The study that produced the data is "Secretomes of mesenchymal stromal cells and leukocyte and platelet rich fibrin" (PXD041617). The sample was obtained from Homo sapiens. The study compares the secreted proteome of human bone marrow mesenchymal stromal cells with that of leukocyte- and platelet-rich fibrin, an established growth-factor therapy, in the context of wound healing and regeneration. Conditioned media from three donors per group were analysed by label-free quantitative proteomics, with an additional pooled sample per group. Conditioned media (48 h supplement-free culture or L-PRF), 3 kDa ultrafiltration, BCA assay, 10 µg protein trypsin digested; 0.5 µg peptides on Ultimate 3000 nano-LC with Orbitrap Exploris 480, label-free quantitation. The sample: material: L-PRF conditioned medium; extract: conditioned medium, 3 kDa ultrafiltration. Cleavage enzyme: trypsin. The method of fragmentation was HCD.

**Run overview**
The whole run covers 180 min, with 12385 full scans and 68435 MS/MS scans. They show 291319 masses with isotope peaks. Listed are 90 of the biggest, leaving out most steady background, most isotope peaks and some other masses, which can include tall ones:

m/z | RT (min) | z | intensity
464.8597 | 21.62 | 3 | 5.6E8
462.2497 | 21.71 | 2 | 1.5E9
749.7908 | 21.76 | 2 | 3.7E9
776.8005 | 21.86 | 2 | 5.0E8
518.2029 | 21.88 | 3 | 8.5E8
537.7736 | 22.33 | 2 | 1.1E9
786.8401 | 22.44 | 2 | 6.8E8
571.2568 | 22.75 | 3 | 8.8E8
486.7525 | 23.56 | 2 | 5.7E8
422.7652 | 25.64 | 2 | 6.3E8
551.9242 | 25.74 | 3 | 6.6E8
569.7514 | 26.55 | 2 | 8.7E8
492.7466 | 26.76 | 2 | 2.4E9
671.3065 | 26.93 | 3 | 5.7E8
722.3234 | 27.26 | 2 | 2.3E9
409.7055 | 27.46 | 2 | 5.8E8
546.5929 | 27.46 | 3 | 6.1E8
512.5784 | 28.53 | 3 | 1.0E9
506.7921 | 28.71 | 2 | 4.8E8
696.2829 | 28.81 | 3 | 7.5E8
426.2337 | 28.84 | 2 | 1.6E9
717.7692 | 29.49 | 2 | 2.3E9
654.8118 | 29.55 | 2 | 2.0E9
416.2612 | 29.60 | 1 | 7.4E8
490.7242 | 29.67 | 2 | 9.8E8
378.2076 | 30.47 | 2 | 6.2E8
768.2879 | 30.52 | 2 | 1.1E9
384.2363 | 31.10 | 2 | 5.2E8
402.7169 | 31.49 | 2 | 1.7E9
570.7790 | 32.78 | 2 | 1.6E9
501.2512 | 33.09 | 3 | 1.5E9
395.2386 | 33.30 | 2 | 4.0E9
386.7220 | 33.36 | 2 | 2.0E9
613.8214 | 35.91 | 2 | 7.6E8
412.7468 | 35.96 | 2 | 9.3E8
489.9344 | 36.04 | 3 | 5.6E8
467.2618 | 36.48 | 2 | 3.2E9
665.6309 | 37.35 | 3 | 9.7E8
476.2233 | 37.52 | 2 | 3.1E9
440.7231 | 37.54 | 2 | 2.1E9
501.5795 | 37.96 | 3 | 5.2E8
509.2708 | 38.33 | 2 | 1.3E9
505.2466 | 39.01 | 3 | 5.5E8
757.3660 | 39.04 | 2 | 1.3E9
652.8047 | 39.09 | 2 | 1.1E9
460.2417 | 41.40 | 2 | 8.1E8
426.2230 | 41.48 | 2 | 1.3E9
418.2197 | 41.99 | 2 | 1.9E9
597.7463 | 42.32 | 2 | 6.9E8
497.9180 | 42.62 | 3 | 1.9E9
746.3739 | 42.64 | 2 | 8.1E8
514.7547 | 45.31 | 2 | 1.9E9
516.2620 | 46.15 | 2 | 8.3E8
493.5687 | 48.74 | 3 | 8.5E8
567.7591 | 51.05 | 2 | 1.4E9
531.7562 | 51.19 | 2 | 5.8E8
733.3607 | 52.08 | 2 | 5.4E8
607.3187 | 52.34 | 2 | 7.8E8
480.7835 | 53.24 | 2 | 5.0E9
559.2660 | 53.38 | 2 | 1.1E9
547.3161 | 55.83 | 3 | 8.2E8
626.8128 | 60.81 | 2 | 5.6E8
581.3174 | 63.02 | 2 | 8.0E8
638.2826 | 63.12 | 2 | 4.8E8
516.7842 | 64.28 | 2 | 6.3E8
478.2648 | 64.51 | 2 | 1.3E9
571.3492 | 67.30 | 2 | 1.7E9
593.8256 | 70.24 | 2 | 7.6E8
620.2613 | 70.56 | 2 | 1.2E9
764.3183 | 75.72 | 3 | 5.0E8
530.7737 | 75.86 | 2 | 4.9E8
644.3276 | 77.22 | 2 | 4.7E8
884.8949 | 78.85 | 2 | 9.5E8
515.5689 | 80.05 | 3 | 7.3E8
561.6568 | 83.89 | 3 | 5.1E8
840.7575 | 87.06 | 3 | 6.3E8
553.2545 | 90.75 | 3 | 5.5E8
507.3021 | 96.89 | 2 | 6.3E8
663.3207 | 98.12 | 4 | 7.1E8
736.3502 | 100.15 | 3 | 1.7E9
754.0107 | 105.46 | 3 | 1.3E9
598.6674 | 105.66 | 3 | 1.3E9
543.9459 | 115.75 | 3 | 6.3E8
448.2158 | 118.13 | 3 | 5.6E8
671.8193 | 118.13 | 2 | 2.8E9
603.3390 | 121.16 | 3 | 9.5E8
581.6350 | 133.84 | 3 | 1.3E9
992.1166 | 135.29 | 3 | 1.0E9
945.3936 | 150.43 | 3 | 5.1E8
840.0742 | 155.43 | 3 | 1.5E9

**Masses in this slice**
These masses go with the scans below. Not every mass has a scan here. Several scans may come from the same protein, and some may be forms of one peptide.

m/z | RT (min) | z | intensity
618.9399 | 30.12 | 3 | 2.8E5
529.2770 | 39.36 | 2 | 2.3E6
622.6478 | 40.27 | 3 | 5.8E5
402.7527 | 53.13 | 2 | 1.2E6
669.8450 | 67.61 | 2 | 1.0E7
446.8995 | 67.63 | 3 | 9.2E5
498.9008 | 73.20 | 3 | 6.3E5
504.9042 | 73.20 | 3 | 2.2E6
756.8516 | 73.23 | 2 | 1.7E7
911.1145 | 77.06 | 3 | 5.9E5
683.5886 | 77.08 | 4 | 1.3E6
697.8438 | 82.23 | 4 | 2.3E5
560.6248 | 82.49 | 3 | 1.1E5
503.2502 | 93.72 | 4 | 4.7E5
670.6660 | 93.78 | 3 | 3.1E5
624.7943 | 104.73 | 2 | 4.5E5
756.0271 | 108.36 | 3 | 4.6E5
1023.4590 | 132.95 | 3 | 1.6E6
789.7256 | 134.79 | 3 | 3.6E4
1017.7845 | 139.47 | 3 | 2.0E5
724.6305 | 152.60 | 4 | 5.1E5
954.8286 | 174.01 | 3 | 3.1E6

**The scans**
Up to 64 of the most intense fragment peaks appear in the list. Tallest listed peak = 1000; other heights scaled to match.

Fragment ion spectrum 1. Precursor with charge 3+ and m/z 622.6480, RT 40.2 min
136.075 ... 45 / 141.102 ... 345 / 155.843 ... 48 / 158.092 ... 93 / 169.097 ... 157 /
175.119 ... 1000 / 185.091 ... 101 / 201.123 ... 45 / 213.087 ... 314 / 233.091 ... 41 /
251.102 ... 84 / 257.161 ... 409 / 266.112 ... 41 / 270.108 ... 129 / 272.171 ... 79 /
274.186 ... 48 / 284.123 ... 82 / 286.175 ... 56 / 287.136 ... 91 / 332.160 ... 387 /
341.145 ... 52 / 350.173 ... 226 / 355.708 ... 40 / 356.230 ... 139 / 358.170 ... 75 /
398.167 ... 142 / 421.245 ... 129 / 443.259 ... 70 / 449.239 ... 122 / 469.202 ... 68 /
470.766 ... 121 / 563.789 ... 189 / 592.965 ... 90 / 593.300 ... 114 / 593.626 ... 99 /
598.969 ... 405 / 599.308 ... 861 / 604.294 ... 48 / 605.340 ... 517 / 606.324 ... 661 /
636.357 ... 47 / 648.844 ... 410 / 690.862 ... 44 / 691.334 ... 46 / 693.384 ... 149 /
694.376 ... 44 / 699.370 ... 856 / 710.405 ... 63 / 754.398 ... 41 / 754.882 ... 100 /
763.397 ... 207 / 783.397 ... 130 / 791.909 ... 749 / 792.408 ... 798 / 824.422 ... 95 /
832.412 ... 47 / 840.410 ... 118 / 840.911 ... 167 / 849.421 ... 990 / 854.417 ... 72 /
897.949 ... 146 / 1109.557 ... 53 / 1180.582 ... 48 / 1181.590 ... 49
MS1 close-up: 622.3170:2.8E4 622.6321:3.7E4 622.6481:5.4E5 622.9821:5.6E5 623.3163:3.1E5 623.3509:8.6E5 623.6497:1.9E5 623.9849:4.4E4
What each peak is: 175.12 (y1), 272.17 (y2), 710.41 (y6), 355.71 (y6(2+)), 470.77 (y8(2+)), 563.79 (y10(2+)), 599.31 (y11(2+)), 648.84 (y12(2+)), 699.37 (y13(2+)), 763.40 (y14(2+)), 791.91 (y15(2+)), 849.42 (y16(2+)), 897.95 (y17(2+)), 598.97 (y17(3+)), 169.10 (b2), 284.12 (b3), 341.15 (b4), 469.20 (b5), 158.09 (y1-17), 636.36 (y5-17), 693.38 (y6-17), 824.42 (y7-17), 1109.56 (y10-17), 1180.58 (y11-17), 690.86 (y13-17(2+)), 754.40 (y14-18(2+)), 754.88 (y14-17(2+)), 783.40 (y15-17(2+)), 840.41 (y16-18(2+)), 840.91 (y16-17(2+)), 266.11 (b3-18), 141.10 (a2), 185.09 (internal PD-28), 201.12 (internal TV), 213.09 (internal PD), 270.11 (internal PDG), 287.14 (internal GQT), 398.17 (internal PDGQ), 792.41 (y15(2+) 13C), 1181.59 (y11-17 13C)
Rank 1: APDGQTVAGEVMGPQRPR, probability 99%

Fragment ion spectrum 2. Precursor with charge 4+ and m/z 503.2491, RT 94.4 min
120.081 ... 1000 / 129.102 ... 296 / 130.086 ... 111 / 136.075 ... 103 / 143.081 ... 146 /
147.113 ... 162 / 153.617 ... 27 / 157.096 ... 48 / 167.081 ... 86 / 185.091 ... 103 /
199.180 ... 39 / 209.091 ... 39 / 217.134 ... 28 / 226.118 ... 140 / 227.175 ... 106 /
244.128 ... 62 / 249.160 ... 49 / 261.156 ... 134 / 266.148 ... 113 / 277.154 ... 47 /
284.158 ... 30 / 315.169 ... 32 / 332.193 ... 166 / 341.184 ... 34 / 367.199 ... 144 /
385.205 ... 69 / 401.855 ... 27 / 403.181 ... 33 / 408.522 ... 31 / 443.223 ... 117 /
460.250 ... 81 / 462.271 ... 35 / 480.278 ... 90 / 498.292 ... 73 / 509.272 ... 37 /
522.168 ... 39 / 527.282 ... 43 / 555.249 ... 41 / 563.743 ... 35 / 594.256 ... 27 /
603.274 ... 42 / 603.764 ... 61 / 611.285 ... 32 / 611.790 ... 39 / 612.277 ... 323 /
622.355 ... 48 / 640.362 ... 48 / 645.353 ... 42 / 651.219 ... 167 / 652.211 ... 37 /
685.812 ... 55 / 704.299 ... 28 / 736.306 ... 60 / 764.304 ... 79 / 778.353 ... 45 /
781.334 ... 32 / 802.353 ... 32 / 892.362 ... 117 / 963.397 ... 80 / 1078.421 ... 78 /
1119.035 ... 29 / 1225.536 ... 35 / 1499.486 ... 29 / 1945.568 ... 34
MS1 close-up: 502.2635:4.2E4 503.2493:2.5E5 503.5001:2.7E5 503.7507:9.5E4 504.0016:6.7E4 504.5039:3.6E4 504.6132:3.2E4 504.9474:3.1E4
What each peak is: 147.11 (y1), 261.16 (y2), 332.19 (y3), 460.25 (y4), 563.74 (y10(2+)), 612.28 (y11(2+)), 685.81 (y12(2+)), 143.08 (b2), 527.28 (b6), 640.36 (b7), 129.10 (y1-18), 130.09 (y1-17), 244.13 (y2-17), 315.17 (y3-17), 443.22 (y4-17), 603.27 (y11-18(2+)), 603.76 (y11-17(2+)), 509.27 (b6-18), 622.36 (b7-18), 157.10 (internal PS-28), 167.08 (internal PS-18), 185.09 (internal PS), 266.15 (internal PSV-18), 284.16 (internal PSV), 385.21 (internal PSVT), 498.29 (internal PSVTL), 651.22 (internal PPSSE[Cation:Al]E), 120.08 (immonium F)
Rank 1: AAPSVTLFPPSSEELQANK, carrying an aluminium ion in place of three protons (+23.958 Da) at an undetermined site, probability 90%

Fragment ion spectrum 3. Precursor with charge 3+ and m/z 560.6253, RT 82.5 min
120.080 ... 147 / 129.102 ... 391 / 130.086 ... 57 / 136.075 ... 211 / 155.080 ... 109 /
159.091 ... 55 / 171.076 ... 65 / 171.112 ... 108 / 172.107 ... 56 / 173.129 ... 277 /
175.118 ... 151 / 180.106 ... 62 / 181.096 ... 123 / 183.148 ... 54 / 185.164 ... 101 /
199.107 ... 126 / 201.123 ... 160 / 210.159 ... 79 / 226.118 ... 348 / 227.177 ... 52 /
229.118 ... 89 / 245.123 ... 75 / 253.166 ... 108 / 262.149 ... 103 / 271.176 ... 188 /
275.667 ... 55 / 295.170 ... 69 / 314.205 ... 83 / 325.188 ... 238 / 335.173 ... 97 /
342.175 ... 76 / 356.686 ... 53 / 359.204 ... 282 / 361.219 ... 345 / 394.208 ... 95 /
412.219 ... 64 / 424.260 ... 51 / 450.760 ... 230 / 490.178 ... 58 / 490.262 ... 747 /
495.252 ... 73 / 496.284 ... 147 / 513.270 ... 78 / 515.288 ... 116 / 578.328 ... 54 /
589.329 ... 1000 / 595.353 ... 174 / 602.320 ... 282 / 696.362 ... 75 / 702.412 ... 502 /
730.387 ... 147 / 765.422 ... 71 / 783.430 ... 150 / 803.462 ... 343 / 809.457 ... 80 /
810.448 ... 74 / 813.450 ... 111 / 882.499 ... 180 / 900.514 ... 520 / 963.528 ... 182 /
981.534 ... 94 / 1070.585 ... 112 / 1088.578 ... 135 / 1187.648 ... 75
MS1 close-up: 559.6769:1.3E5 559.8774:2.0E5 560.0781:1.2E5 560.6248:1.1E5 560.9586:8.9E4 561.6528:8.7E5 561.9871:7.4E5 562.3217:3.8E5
What each peak is: none made
Rank 1: unknown

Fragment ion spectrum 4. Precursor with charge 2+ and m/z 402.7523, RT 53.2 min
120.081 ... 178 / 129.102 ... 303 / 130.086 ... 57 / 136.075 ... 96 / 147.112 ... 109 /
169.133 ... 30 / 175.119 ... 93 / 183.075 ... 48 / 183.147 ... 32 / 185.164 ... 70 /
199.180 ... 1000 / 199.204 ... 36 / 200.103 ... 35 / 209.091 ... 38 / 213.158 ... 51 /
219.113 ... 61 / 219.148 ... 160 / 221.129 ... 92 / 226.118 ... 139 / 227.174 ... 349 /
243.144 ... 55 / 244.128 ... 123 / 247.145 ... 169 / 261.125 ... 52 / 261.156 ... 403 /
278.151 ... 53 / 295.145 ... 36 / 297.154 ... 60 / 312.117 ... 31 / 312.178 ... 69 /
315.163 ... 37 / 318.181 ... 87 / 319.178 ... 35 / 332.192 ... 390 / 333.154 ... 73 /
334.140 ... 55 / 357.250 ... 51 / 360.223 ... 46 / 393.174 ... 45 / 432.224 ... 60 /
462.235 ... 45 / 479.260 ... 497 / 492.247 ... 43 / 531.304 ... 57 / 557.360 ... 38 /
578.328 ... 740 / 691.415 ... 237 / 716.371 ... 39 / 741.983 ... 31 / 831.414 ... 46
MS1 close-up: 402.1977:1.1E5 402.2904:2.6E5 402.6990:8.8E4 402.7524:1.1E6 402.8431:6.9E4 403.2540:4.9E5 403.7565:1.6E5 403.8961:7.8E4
What each peak is: 147.11 (y1), 261.16 (y2), 332.19 (y3), 479.26 (y4), 578.33 (y5), 691.42 (y6), 227.17 (b2), 129.10 (y1-18), 130.09 (y1-17), 243.14 (y2-18), 244.13 (y2-17), 315.16 (y3-17), 462.24 (y4-17), 199.18 (a2), 185.16 (internal LV-28), 213.16 (internal LV), 219.11 (internal FA), 219.15 (internal VF-28), 247.15 (internal VF), 318.18 (internal VFA), 333.15 (internal FAN), 432.22 (internal VFAN), 120.08 (immonium F)
Rank 1: LLVFANK, probability 99%

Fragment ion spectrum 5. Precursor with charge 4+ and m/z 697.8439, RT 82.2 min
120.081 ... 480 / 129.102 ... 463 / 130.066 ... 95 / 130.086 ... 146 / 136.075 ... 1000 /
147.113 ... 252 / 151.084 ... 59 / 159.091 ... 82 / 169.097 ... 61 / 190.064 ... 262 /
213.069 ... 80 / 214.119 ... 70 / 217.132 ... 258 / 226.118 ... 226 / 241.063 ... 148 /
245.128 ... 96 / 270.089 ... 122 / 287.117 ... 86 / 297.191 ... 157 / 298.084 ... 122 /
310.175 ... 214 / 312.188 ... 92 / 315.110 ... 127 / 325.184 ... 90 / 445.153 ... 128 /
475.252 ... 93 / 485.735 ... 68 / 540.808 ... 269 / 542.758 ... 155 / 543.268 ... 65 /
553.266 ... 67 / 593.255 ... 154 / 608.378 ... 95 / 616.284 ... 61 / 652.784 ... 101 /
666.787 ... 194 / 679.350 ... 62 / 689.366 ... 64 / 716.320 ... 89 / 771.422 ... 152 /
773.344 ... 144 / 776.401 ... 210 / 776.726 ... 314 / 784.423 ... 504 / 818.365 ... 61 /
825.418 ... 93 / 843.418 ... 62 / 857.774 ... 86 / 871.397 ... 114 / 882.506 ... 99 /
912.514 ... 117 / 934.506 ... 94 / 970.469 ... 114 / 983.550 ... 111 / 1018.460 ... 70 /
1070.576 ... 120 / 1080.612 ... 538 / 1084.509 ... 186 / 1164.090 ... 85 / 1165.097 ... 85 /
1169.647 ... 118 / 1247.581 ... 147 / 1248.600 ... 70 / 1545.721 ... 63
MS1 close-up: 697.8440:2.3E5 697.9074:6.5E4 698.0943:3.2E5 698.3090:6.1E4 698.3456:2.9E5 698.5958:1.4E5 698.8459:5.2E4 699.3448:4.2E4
What each peak is: 147.11 (y1), 310.18 (y2), 784.42 (y6), 912.51 (y7), 983.55 (y8), 1080.61 (y9), 540.81 (y9(2+)), 679.35 (y11(2+)), 1164.09 (y20(2+)), 776.40 (y20(3+)), 825.42 (y21(3+)), 857.77 (y22(3+)), 315.11 (b2), 593.26 (b10(2+)), 666.79 (b11(2+)), 716.32 (b12(2+)), 773.34 (b13(2+)), 129.10 (y1-18), 130.09 (y1-17), 190.06 (a1), 287.12 (a2), 169.10 (internal PA), 214.12 (internal VN), 217.13 (internal PF-28), 245.13 (internal PF), 297.19 (internal PAK), 312.19 (internal PTL), 475.25 (internal PTLY), 608.38 (internal PAKPTL), 120.08 (immonium F), 136.08 (immonium Y)
Rank 1: [Carbamidomethyl]-C[Carbamidomethyl]PFPSRPDNGFVNYPAKPTLYYK, probability 55% or other, probability 45%

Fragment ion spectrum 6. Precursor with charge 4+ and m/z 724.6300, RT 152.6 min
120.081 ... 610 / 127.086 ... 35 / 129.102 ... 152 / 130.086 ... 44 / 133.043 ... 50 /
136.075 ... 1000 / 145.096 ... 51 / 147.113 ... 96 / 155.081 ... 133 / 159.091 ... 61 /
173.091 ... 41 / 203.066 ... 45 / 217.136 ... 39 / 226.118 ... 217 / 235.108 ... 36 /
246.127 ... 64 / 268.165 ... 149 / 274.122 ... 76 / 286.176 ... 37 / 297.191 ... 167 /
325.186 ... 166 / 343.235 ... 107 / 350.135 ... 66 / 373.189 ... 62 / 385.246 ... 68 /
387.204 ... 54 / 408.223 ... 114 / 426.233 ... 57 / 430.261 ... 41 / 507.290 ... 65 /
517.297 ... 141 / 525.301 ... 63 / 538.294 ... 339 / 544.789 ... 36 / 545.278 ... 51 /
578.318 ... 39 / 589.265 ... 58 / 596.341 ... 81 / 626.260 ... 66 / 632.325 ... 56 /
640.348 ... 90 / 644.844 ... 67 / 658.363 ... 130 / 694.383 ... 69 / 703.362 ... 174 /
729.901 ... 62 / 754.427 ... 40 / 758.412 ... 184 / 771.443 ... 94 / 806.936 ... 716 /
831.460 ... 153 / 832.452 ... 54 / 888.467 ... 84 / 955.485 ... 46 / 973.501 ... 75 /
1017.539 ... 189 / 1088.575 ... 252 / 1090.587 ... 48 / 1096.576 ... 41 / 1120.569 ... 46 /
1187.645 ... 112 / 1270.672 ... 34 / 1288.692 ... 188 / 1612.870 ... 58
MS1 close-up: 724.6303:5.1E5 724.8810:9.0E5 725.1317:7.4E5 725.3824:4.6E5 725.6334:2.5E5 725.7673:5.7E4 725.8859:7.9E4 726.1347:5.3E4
What each peak is: 147.11 (y1), 343.24 (y3), 430.26 (y4), 517.30 (y5), 632.33 (y6), 703.36 (y7), 831.46 (y8), 1017.54 (y9), 1088.58 (y10), 544.79 (y10(2+)), 1187.65 (y11), 1288.69 (y12), 644.84 (y12(2+)), 694.38 (y13(2+)), 729.90 (y14(2+)), 758.41 (y15(2+)), 1612.87 (y16), 806.94 (y16(2+)), 538.29 (y16(3+)), 888.47 (y17(2+)), 173.09 (b2), 286.18 (b3), 385.25 (b4), 545.28 (b5), 658.36 (b6), 771.44 (b7), 973.50 (b9), 1120.57 (b10), 129.10 (y1-18), 130.09 (y1-17), 1270.67 (y12-18), 155.08 (b2-18), 268.17 (b3-18), 640.35 (b6-18), 955.49 (b9-18), 145.10 (a2), 203.07 (internal SD), 226.12 (internal PGA), 246.13 (internal C[Carbamidomethyl]L-28), 274.12 (internal C[Carbamidomethyl]L), 325.19 (internal PGAV), 350.14 (internal SDF), 373.19 (internal LVC[Carbamidomethyl]), 387.20 (internal C[Carbamidomethyl]LI), 426.23 (internal PGAVT), 525.30 (internal PGAVTV), 120.08 (immonium F), 133.04 (immonium C(cam)), 136.08 (immonium Y), 159.09 (immonium W)
Rank 1: ATLVC[Carbamidomethyl]LISDFYPGAVTVAWKADSSPVK, probability 99%

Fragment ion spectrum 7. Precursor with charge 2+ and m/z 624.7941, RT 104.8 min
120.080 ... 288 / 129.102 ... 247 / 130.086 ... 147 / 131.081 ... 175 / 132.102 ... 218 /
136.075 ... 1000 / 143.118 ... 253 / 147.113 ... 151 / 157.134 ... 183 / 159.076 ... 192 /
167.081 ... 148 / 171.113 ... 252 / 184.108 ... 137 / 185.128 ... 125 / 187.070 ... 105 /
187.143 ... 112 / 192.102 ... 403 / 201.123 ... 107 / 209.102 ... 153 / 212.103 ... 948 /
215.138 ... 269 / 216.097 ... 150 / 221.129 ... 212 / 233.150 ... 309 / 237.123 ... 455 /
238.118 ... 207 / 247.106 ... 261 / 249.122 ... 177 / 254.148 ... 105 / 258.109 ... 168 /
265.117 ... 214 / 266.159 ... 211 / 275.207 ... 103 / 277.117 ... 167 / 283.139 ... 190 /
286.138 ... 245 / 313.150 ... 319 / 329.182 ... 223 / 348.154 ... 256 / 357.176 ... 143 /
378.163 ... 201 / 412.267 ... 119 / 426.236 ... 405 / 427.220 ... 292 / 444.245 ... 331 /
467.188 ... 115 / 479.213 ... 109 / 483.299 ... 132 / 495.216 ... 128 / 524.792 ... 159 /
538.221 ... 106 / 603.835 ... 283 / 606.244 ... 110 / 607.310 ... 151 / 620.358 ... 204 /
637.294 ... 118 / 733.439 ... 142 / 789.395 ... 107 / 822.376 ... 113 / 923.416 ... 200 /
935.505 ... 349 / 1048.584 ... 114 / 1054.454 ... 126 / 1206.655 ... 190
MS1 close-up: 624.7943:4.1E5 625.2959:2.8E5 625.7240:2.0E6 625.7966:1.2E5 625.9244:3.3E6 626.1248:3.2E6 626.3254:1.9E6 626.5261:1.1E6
What each peak is: 132.10 (y1), 233.15 (y2), 444.25 (y4), 607.31 (y5), 265.12 (b2), 215.14 (y2-18), 329.18 (y3-18), 426.24 (y4-18), 427.22 (y4-17), 247.11 (b2-18), 348.15 (b3-18), 237.12 (a2), 313.15 (internal PNT), 378.16 (internal TFE), 479.21 (internal TTFE), 120.08 (immonium F), 136.08 (immonium Y)
Rank 1: YTTFEYPNTI, probability 99%

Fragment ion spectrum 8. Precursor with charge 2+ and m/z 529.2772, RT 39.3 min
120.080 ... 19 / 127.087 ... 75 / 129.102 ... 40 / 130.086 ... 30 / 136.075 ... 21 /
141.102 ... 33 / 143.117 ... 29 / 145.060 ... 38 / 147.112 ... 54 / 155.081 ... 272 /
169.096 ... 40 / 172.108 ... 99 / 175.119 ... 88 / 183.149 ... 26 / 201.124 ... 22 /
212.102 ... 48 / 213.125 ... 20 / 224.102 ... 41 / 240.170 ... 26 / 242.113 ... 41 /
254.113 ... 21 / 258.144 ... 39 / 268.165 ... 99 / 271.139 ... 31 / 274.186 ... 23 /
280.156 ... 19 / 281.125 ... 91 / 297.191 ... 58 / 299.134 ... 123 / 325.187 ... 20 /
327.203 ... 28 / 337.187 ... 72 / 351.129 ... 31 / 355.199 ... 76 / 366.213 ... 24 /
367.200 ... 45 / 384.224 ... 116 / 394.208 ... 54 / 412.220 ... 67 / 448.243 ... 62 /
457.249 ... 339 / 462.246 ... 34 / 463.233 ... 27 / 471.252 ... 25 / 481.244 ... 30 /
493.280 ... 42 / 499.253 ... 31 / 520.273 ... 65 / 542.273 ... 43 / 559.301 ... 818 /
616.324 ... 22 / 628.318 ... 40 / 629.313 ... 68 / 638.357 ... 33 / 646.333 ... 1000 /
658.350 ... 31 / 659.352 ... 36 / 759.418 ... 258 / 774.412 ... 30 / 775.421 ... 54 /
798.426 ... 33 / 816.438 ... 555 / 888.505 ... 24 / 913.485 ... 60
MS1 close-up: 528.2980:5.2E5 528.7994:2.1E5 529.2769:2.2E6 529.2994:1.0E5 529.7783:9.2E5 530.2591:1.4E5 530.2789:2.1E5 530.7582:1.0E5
What each peak is: 175.12 (y1), 646.33 (y4), 759.42 (y5), 816.44 (y6), 913.49 (y7), 457.25 (y7(2+)), 145.06 (b2), 242.11 (b3), 299.13 (b4), 412.22 (b5), 628.32 (y4-18), 629.31 (y4-17), 798.43 (y6-18), 448.24 (y7-18(2+)), 224.10 (b3-18), 281.13 (b4-18), 394.21 (b5-18), 271.14 (a4), 384.22 (a5), 520.27 (parent-18(2+)), 127.09 (internal GP-28), 155.08 (internal GP), 212.10 (internal GPG), 268.17 (internal PGI), 325.19 (internal GPGI)
Rank 1: SGPGIWRER, probability 75% or other, probability 25%

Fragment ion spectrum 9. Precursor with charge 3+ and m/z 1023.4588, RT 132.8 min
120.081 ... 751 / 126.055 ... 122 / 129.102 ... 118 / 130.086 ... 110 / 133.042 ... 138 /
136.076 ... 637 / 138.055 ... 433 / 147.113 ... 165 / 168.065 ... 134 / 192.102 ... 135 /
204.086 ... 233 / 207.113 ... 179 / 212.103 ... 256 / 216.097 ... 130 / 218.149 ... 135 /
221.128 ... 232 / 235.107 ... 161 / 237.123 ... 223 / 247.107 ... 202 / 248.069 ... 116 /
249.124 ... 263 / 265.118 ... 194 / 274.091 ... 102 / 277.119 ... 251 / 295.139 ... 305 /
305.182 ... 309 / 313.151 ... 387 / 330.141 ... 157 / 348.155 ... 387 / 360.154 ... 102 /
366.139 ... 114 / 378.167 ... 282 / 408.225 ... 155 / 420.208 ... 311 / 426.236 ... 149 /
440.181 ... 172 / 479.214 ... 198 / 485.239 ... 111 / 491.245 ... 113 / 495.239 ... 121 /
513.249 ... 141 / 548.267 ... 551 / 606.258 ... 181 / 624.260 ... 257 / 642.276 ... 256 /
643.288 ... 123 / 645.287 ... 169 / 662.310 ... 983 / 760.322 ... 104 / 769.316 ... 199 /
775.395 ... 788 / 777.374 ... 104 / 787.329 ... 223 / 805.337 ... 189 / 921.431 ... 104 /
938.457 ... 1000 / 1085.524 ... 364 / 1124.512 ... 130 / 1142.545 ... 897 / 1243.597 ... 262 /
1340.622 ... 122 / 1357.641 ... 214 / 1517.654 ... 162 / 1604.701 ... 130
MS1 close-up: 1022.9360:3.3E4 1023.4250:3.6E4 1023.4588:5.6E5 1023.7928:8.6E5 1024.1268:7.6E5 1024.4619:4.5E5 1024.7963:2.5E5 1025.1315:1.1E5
What each peak is: 147.11 (y1), 218.15 (y2), 305.18 (y3), 420.21 (y4), 491.25 (y5), 548.27 (y6), 662.31 (y7), 775.40 (y8), 938.46 (y9), 1085.52 (y10), 1142.55 (y11), 1243.60 (y12), 1357.64 (y13), 1604.70 (y15), 265.12 (b2), 642.28 (b5), 805.34 (b6), 129.10 (y1-18), 130.09 (y1-17), 645.29 (y7-17), 921.43 (y9-17), 1340.62 (y13-17), 247.11 (b2-18), 348.16 (b3-18), 624.26 (b5-18), 787.33 (b6-18), 237.12 (a2), 207.11 (internal SF-28), 212.10 (internal PN), 216.10 (internal NT), 221.13 (internal TF-28), 235.11 (internal SF), 248.07 (internal SC[Carbamidomethyl]), 249.12 (internal TF), 277.12 (internal FE), 295.14 (internal PNT-18), 313.15 (internal PNT), 360.15 (internal TFE-18), 378.17 (internal TFE), 426.24 (internal PNTI), 440.18 (internal FEY), 479.21 (internal TTFE), 120.08 (immonium F), 133.04 (immonium C(cam)), 136.08 (immonium Y)
Rank 1: YTTFEYPNTISFSC[Carbamidomethyl]NTGFYLNGADSAK, probability 99%

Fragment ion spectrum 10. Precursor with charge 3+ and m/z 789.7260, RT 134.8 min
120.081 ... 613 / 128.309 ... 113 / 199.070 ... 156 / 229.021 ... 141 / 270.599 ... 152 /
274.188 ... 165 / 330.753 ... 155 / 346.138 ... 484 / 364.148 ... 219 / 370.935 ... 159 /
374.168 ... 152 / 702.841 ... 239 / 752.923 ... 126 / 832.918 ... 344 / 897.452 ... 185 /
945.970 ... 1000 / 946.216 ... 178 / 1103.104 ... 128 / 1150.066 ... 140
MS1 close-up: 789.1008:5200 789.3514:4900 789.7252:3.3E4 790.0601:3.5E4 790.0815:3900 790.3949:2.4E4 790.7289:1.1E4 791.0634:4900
What each peak is: 274.19 (y2), 702.84 (y12(2+)), 832.92 (y14(2+)), 897.45 (y15(2+)), 945.97 (y16(2+)), 364.15 (b3), 199.07 (b2-18), 346.14 (b3-18), 374.17 (internal PEF), 120.08 (immonium F)
Rank 1: ESFLPEFINGDFDSIRPEVR, probability 90%

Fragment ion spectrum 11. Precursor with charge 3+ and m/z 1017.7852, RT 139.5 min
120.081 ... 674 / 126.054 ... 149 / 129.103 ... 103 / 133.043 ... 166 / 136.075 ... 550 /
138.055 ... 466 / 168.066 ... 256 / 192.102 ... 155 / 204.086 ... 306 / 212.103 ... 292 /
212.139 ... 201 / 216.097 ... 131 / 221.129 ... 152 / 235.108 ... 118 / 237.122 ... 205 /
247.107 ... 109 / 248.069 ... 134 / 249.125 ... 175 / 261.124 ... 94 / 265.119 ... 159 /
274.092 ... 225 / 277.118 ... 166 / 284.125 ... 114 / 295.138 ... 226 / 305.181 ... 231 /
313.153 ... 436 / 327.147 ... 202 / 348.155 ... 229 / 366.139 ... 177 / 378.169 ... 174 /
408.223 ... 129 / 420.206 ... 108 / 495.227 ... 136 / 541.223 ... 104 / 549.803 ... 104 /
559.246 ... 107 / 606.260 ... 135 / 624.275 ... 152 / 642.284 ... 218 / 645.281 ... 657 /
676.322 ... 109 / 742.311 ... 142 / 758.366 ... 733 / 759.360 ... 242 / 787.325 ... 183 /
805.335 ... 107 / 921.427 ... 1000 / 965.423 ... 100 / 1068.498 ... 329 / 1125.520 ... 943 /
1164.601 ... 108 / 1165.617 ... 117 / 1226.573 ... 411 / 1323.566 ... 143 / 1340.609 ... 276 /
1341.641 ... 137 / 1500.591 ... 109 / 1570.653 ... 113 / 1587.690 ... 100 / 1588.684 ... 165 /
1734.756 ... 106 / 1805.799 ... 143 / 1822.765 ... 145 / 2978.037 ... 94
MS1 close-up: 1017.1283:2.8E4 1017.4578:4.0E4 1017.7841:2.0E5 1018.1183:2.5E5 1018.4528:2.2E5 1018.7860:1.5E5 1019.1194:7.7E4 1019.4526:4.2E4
Compared with scan 9, the neutral mass is about 17.02 Da lighter. Shared peaks include that scan's b2, b5, b6, y3 and y4. Moved by the same mass: scan 9's y7 to 645.28, y8 to 758.37, y9 to 921.43, y10 to 1068.50, y11 to 1125.52.
What each peak is: 305.18 (y3), 420.21 (y4), 645.28 (y7), 758.37 (y8), 921.43 (y9), 1068.50 (y10), 1125.52 (y11), 1226.57 (y12), 1340.61 (y13), 1587.69 (y15), 1734.76 (y16), 265.12 (b2), 642.28 (b5), 805.34 (b6), 129.10 (y1-18), 1323.57 (y13-17), 742.31 (y14-17(2+)), 1570.65 (y15-17), 247.11 (b2-18), 348.16 (b3-18), 495.23 (b4-18), 624.28 (b5-18), 787.33 (b6-18), 237.12 (a2), 212.10 (internal PN), 216.10 (internal NT), 221.13 (internal TF-28), 235.11 (internal SF), 248.07 (internal SC[Carbamidomethyl]), 249.13 (internal TF), 261.12 (internal YP), 277.12 (internal FE), 295.14 (internal PNT-18), 313.15 (internal PNT), 120.08 (immonium F), 133.04 (immonium C(cam)), 136.08 (immonium Y), 1588.68 (y15 13C)
Rank 1: YTTFEYPNTISFSC[Carbamidomethyl]NTGFYLN[Ammonia-loss]GADSAK, probability 70% or other, probability 30%

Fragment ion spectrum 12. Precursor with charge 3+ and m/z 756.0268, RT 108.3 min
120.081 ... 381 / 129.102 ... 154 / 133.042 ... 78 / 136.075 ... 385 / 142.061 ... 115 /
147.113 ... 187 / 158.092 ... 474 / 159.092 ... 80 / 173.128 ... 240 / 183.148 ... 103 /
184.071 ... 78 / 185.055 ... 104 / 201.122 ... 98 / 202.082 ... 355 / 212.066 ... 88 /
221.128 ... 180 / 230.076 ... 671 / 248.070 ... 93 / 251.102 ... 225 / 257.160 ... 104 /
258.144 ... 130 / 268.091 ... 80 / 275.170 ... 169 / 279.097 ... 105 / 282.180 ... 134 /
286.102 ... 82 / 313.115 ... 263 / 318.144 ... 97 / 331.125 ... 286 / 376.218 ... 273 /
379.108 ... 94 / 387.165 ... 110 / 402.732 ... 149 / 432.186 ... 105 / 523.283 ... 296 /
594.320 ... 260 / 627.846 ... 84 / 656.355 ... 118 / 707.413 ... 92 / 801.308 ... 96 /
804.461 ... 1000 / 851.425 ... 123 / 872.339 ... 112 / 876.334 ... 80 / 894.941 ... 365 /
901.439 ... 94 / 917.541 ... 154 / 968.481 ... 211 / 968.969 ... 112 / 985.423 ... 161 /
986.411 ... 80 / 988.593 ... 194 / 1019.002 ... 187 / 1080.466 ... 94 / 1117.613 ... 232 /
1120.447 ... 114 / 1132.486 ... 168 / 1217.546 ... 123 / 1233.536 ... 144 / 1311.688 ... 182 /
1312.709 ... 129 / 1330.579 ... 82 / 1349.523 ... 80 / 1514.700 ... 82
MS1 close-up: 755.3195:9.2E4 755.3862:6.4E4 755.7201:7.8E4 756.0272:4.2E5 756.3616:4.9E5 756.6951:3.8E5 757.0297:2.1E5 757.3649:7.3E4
What each peak is: 147.11 (y1), 275.17 (y2), 376.22 (y3), 523.28 (y4), 594.32 (y5), 707.41 (y6), 804.46 (y7), 402.73 (y7(2+)), 917.54 (y8), 988.59 (y9), 1117.61 (y10), 627.85 (y11(2+)), 1311.69 (y12), 656.36 (y12(2+)), 851.43 (y15(2+)), 894.94 (y16(2+)), 968.48 (y17(2+)), 1019.00 (y18(2+)), 230.08 (b2), 331.13 (b3), 1349.52 (b12), 129.10 (y1-18), 257.16 (y2-18), 258.14 (y2-17), 212.07 (b2-18), 313.12 (b3-18), 202.08 (a2), 248.07 (internal SC[Carbamidomethyl]), 282.18 (internal ALP), 379.11 (internal SC[Carbamidomethyl]M), 120.08 (immonium F), 133.04 (immonium C(cam))
Rank 1: [Carbamyl]-GETFSC[Carbamidomethyl]MVGHEALPLAFTQK, probability 85% or other, probability 15%

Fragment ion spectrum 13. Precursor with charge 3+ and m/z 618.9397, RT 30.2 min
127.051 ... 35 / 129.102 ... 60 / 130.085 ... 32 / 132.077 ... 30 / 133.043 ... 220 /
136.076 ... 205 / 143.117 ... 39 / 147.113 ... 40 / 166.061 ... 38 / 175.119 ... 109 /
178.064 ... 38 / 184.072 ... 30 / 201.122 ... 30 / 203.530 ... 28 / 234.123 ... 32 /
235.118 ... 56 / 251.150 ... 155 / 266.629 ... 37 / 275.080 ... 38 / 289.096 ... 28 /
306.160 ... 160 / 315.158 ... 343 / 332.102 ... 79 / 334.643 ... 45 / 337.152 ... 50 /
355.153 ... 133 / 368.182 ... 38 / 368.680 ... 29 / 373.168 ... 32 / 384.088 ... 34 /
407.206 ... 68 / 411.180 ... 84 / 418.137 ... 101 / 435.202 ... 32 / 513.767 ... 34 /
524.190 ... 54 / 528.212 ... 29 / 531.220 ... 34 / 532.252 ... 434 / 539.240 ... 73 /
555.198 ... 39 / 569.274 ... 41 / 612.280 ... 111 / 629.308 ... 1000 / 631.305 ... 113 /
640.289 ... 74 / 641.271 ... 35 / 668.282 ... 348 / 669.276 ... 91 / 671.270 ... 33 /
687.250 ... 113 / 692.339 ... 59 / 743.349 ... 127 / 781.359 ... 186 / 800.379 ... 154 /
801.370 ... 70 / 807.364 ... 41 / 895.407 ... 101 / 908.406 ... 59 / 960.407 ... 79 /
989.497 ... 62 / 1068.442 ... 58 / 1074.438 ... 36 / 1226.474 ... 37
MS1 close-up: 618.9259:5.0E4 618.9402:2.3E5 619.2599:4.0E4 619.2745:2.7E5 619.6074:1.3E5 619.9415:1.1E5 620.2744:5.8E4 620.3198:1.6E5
What each peak is: 175.12 (y1), 306.16 (y2), 435.20 (y3), 532.25 (y4), 266.63 (y4(2+)), 629.31 (y5), 315.16 (y5(2+)), 743.35 (y6), 800.38 (y7), 960.41 (y8), 1074.44 (y9), 251.15 (b2), 411.18 (b3), 539.24 (b4), 668.28 (b5), 334.64 (b5(2+)), 781.36 (b6), 895.41 (b7), 612.28 (y5-17), 640.29 (a5), 275.08 (internal NC[Carbamidomethyl]), 289.10 (internal C[Carbamidomethyl]Q), 332.10 (internal NC[Carbamidomethyl]G), 418.14 (internal C[Carbamidomethyl]QE), 531.22 (internal C[Carbamidomethyl]QEI), 555.20 (internal HC[Carbamidomethyl]QE), 133.04 (immonium C(cam))
Rank 1: LHC[Carbamidomethyl]QEINC[Carbamidomethyl]GNPPEMR, probability 99%
Probably co-isolated: HPEC[Carbamidomethyl]YVC[Carbamidomethyl]TDC[Carbamidomethyl]GTNLK (3+), giving 147.11 (y1), 235.12 (b2), 524.19 (b4), 687.25 (b5), 692.34 (y6), 807.36 (y7), 1068.44 (y9)

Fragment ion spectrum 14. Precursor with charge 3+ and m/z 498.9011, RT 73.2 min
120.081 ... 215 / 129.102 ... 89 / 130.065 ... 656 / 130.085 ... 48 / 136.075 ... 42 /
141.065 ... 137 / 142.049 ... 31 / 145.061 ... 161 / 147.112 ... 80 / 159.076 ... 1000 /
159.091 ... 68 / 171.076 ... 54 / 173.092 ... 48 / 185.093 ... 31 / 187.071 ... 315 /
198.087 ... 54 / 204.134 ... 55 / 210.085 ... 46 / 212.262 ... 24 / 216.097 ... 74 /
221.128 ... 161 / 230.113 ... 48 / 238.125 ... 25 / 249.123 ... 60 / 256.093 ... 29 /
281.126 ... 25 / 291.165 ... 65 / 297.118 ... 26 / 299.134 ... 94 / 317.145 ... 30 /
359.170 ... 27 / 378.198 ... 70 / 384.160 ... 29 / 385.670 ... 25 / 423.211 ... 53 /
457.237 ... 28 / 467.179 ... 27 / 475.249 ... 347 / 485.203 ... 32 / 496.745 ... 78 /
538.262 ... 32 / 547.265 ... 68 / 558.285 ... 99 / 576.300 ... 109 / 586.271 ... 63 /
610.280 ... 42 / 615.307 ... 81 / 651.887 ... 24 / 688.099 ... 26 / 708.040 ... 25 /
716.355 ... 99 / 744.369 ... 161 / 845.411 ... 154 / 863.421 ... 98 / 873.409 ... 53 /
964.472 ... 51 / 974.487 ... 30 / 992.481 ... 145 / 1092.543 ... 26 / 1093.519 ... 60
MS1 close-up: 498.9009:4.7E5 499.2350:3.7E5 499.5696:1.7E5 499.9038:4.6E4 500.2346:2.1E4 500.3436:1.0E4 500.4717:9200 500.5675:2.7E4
What each peak is: none made
Rank 1: none found

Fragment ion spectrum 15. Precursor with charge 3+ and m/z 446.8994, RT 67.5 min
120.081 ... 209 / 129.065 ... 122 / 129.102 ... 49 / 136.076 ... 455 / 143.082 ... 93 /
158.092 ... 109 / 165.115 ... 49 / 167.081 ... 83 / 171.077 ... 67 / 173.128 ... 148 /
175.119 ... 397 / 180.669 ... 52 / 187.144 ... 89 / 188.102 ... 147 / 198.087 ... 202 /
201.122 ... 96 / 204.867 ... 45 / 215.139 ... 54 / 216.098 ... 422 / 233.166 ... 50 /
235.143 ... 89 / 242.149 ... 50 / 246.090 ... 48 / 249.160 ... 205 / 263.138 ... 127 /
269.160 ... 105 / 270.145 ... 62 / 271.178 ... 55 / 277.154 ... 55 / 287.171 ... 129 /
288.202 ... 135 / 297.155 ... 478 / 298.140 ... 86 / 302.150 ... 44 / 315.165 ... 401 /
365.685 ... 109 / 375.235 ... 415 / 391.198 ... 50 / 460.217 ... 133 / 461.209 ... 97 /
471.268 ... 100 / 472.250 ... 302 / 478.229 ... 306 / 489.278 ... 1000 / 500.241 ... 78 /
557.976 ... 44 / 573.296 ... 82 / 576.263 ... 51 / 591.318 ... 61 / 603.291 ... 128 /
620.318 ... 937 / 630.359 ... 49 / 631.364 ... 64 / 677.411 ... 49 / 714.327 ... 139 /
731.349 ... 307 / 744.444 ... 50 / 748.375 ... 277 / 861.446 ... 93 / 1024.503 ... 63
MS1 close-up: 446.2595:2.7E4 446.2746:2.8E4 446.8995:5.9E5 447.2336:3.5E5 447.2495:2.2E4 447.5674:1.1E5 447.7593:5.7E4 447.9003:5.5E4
What each peak is: 175.12 (y1), 288.20 (y2), 375.24 (y3), 489.28 (y4), 620.32 (y5), 748.38 (y6), 216.10 (b2), 315.17 (b3), 478.23 (b4), 591.32 (b5), 158.09 (y1-17), 271.18 (y2-17), 471.27 (y4-18), 472.25 (y4-17), 603.29 (y5-17), 302.15 (y5-17(2+)), 731.35 (y6-17), 365.69 (y6-18(2+)), 198.09 (b2-18), 297.16 (b3-18), 298.14 (b3-17), 460.22 (b4-18), 573.30 (b5-18), 188.10 (a2), 287.17 (a3), 173.13 (internal TV-28), 201.12 (internal TV), 235.14 (internal VY-28), 242.15 (internal LQ), 246.09 (internal MN), 249.16 (internal YL-28), 263.14 (internal VY), 277.15 (internal YL), 136.08 (immonium Y)
Rank 1: NTVYLQMNSLR, probability 99%

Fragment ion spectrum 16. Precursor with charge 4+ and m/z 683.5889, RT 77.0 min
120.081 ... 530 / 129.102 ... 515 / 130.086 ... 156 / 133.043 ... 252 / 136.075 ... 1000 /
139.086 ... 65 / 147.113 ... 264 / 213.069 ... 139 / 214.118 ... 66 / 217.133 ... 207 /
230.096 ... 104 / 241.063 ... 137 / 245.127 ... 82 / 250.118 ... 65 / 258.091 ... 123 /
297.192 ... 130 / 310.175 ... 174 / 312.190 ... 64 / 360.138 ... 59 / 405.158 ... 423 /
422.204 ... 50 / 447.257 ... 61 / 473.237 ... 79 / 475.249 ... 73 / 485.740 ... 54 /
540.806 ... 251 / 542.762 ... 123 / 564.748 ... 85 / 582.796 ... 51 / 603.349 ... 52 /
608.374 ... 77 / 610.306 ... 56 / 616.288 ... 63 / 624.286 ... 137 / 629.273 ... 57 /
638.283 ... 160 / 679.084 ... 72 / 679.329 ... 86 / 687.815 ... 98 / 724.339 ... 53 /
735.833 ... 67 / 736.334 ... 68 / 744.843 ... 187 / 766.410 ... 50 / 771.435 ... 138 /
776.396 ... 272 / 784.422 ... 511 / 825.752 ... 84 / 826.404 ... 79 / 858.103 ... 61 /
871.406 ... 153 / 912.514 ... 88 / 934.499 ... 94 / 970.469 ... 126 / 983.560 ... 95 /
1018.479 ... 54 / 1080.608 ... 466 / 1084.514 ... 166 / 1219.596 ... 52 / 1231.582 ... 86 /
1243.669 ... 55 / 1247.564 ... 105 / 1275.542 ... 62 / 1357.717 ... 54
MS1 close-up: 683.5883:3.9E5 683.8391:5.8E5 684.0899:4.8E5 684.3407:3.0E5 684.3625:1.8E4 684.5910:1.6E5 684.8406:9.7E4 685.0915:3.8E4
What each peak is: 147.11 (y1), 310.18 (y2), 473.24 (y3), 784.42 (y6), 912.51 (y7), 983.56 (y8), 1080.61 (y9), 540.81 (y9(2+)), 1243.67 (y10), 1357.72 (y11), 776.40 (y20(3+)), 258.09 (b2), 405.16 (b3), 564.75 (b10(2+)), 1275.54 (b11), 638.28 (b11(2+)), 687.82 (b12(2+)), 744.84 (b13(2+)), 129.10 (y1-18), 130.09 (y1-17), 766.41 (y6-18), 629.27 (b11-18(2+)), 735.83 (b13-18(2+)), 133.04 (a1), 230.10 (a2), 1247.56 (a11), 679.08 (parent-18(4+)), 679.33 (parent-17(4+)), 214.12 (internal VN), 217.13 (internal PF-28), 245.13 (internal PF), 297.19 (internal PAK), 312.19 (internal PTL), 608.37 (internal PAKPTL), 120.08 (immonium F), 136.08 (immonium Y), 736.33 (b13-18(2+) 13C)
Rank 1: C[Carbamidomethyl]PFPSRPDNGFVNYPAKPTLYYK, probability 99%

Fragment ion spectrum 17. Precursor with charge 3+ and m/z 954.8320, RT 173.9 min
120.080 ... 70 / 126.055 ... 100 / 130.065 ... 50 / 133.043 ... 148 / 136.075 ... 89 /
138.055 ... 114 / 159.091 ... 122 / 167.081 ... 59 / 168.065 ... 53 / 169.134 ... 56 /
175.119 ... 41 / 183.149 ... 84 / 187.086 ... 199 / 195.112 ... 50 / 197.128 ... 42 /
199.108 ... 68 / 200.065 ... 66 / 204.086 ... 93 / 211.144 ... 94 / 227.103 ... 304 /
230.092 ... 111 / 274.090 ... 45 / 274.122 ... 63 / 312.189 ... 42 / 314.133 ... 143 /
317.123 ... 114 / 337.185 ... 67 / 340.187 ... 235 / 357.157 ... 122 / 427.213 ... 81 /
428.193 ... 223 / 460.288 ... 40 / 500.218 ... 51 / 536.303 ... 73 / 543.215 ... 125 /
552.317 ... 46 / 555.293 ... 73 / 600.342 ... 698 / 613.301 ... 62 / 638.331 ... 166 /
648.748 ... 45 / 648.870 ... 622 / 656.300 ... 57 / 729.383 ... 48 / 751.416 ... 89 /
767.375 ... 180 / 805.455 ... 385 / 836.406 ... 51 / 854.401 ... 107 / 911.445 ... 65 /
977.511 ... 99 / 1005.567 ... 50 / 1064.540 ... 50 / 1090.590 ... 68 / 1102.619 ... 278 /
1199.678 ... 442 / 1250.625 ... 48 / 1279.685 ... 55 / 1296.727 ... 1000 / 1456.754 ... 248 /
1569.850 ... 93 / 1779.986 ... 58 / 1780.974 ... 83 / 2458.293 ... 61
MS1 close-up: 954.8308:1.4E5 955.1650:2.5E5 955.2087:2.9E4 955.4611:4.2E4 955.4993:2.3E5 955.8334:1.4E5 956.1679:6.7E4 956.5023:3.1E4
What each peak is: 175.12 (y1), 460.29 (y4), 805.46 (y7), 1005.57 (y9), 1102.62 (y10), 1199.68 (y11), 600.34 (y11(2+)), 1296.73 (y12), 648.87 (y12(2+)), 1456.75 (y13), 1569.85 (y14), 1779.99 (y16), 230.09 (b1), 317.12 (b2), 543.22 (b4), 656.30 (b5), 1279.69 (y12-17), 169.13 (internal PV-28), 183.15 (internal LP-28), 195.11 (internal PP), 197.13 (internal PV), 199.11 (internal PT), 211.14 (internal LP), 227.10 (internal PE), 274.12 (internal IC[Carbamidomethyl]), 312.19 (internal IPT), 314.13 (internal SPE), 340.19 (internal PEL), 357.16 (internal PVC[Carbamidomethyl]), 428.19 (internal PVC[Carbamidomethyl]A), 536.30 (internal PELPV), 638.33 (internal PVC[Carbamidomethyl]API), 120.08 (immonium F), 133.04 (immonium C(cam)), 159.09 (immonium W)
Rank 1: [Carbamyl]-WSPELPVC[Carbamidomethyl]APIIC[Carbamidomethyl]PPPSIPTFATLR, probability 90%

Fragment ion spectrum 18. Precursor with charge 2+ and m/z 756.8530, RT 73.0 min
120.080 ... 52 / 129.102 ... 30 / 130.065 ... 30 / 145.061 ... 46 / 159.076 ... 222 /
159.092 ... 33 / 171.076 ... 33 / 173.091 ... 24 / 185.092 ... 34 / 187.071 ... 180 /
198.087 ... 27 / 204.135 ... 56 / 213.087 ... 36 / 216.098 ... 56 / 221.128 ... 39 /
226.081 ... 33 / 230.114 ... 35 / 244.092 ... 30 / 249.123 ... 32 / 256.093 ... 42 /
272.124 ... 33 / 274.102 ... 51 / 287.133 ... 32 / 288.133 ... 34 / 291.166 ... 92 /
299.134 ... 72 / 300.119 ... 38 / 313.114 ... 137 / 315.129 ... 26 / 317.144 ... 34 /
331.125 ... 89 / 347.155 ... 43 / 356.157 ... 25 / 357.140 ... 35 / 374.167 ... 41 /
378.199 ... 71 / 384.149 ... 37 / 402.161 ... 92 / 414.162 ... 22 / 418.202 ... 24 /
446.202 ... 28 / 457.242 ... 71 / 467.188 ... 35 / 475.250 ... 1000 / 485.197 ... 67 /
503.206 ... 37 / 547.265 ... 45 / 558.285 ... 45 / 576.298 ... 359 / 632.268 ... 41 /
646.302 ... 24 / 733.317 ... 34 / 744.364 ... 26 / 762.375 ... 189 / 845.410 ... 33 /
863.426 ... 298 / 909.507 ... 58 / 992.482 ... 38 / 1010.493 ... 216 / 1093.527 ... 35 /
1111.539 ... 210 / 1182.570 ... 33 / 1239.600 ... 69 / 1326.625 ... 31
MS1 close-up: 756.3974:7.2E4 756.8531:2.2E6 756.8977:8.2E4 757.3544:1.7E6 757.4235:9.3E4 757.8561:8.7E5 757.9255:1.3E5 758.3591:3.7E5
What each peak is: 204.14 (y2), 291.17 (y3), 378.20 (y4), 475.25 (y5), 576.30 (y6), 762.38 (y7), 863.43 (y8), 1010.49 (y9), 1111.54 (y10), 1182.57 (y11), 1239.60 (y12), 1326.63 (y13), 187.07 (b2), 274.10 (b3), 331.13 (b4), 402.16 (b5), 503.21 (b6), 129.10 (y1-18), 457.24 (y5-18), 558.29 (y6-18), 744.36 (y7-18), 845.41 (y8-18), 992.48 (y9-18), 1093.53 (y10-18), 547.27 (y10-18(2+)), 256.09 (b3-18), 313.11 (b4-18), 384.15 (b5-18), 485.20 (b6-18), 632.27 (b7-18), 733.32 (b8-18), 159.08 (a2), 374.17 (a5), 145.06 (internal SG), 173.09 (internal AT), 185.09 (internal PS), 198.09 (internal ASG-18), 216.10 (internal ASG), 221.13 (internal TF-28), 230.11 (internal GAT), 249.12 (internal TF), 272.12 (internal PSS), 287.13 (internal ASGA), 288.13 (internal TW), 317.14 (internal SGAT), 120.08 (immonium F), 159.09 (immonium W)
Rank 1: DASGATFTWTPSSGK, probability 99%

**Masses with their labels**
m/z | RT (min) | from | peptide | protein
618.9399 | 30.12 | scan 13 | LHC[Carbamidomethyl]QEINC[Carbamidomethyl]GNPPEMR | SUSD1
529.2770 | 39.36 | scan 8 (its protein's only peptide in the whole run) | SGPGIWRER (uncertain) | SDK2, if the peptide is right (rests on one peptide)
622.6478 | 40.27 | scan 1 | APDGQTVAGEVMGPQRPR | WDR44
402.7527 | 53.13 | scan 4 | LLVFANK | ARF1 (or a close relative)
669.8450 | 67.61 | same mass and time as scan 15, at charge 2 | NTVYLQMNSLR | Immunoglobulin alpha-2 heavy chain (P0DOX2)
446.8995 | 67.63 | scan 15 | NTVYLQMNSLR | Immunoglobulin alpha-2 heavy chain (P0DOX2)
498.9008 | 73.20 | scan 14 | unknown | -
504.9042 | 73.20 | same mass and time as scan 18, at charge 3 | DASGATFTWTPSSGK | Immunoglobulin alpha-2 heavy chain (P0DOX2) (or a close relative)
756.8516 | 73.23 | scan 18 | DASGATFTWTPSSGK | Immunoglobulin alpha-2 heavy chain (P0DOX2) (or a close relative)
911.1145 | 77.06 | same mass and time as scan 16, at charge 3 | C[Carbamidomethyl]PFPSRPDNGFVNYPAKPTLYYK | APOH
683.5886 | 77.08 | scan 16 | C[Carbamidomethyl]PFPSRPDNGFVNYPAKPTLYYK | APOH
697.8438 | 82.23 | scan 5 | [Carbamidomethyl]-C[Carbamidomethyl]PFPSRPDNGFVNYPAKPTLYYK (uncertain) | APOH, if the peptide is right
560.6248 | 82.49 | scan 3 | unknown | -
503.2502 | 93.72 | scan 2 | AAPSVTLFPPSSEELQANK, carrying an aluminium ion in place of three protons (+23.958 Da) at an undetermined site | IGLC2 (or a close relative)
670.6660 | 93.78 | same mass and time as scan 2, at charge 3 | AAPSVTLFPPSSEELQANK plus an aluminium ion in place of three protons (+23.958 Da), site not determined | IGLC2 (or a close relative)
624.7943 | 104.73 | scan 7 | YTTFEYPNTI | APOH
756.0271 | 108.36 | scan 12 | [Carbamyl]-GETFSC[Carbamidomethyl]MVGHEALPLAFTQK | Immunoglobulin alpha-2 heavy chain (P0DOX2) (or a close relative)
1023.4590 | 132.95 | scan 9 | YTTFEYPNTISFSC[Carbamidomethyl]NTGFYLNGADSAK | APOH
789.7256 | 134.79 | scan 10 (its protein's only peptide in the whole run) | ESFLPEFINGDFDSIRPEVR | TPK1 (rests on one peptide)
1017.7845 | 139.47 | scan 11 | YTTFEYPNTISFSC[Carbamidomethyl]NTGFYLN[Ammonia-loss]GADSAK (uncertain) | APOH, if the peptide is right
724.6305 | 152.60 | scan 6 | ATLVC[Carbamidomethyl]LISDFYPGAVTVAWKADSSPVK | IGLC2 (or a close relative)
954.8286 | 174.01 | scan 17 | [Carbamyl]-WSPELPVC[Carbamidomethyl]APIIC[Carbamidomethyl]PPPSIPTFATLR | APOH

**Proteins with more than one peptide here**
- Scans 2 and 6: 2 peptides of Immunoglobulin lambda constant 2 (IGLC2, P0DOY2). These scans cover residues 5-50 of its 106 residues. Each could also come from a close relative.
- Scans 7, 9, 16 and 17: 4 peptides of Beta-2-glycoprotein 1 (APOH, P02749). These scans cover residues 97-123, 130-154 and 205-227 of its 345 residues. Scans 5 and 11 may belong here too.
- Scans 12, 15 and 18: 3 peptides of Immunoglobulin alpha-2 heavy chain (P0DOX2). These scans cover residues 76-86, 256-270 and 410-429 of its 455 residues. 2 of the peptides could also come from a close relative.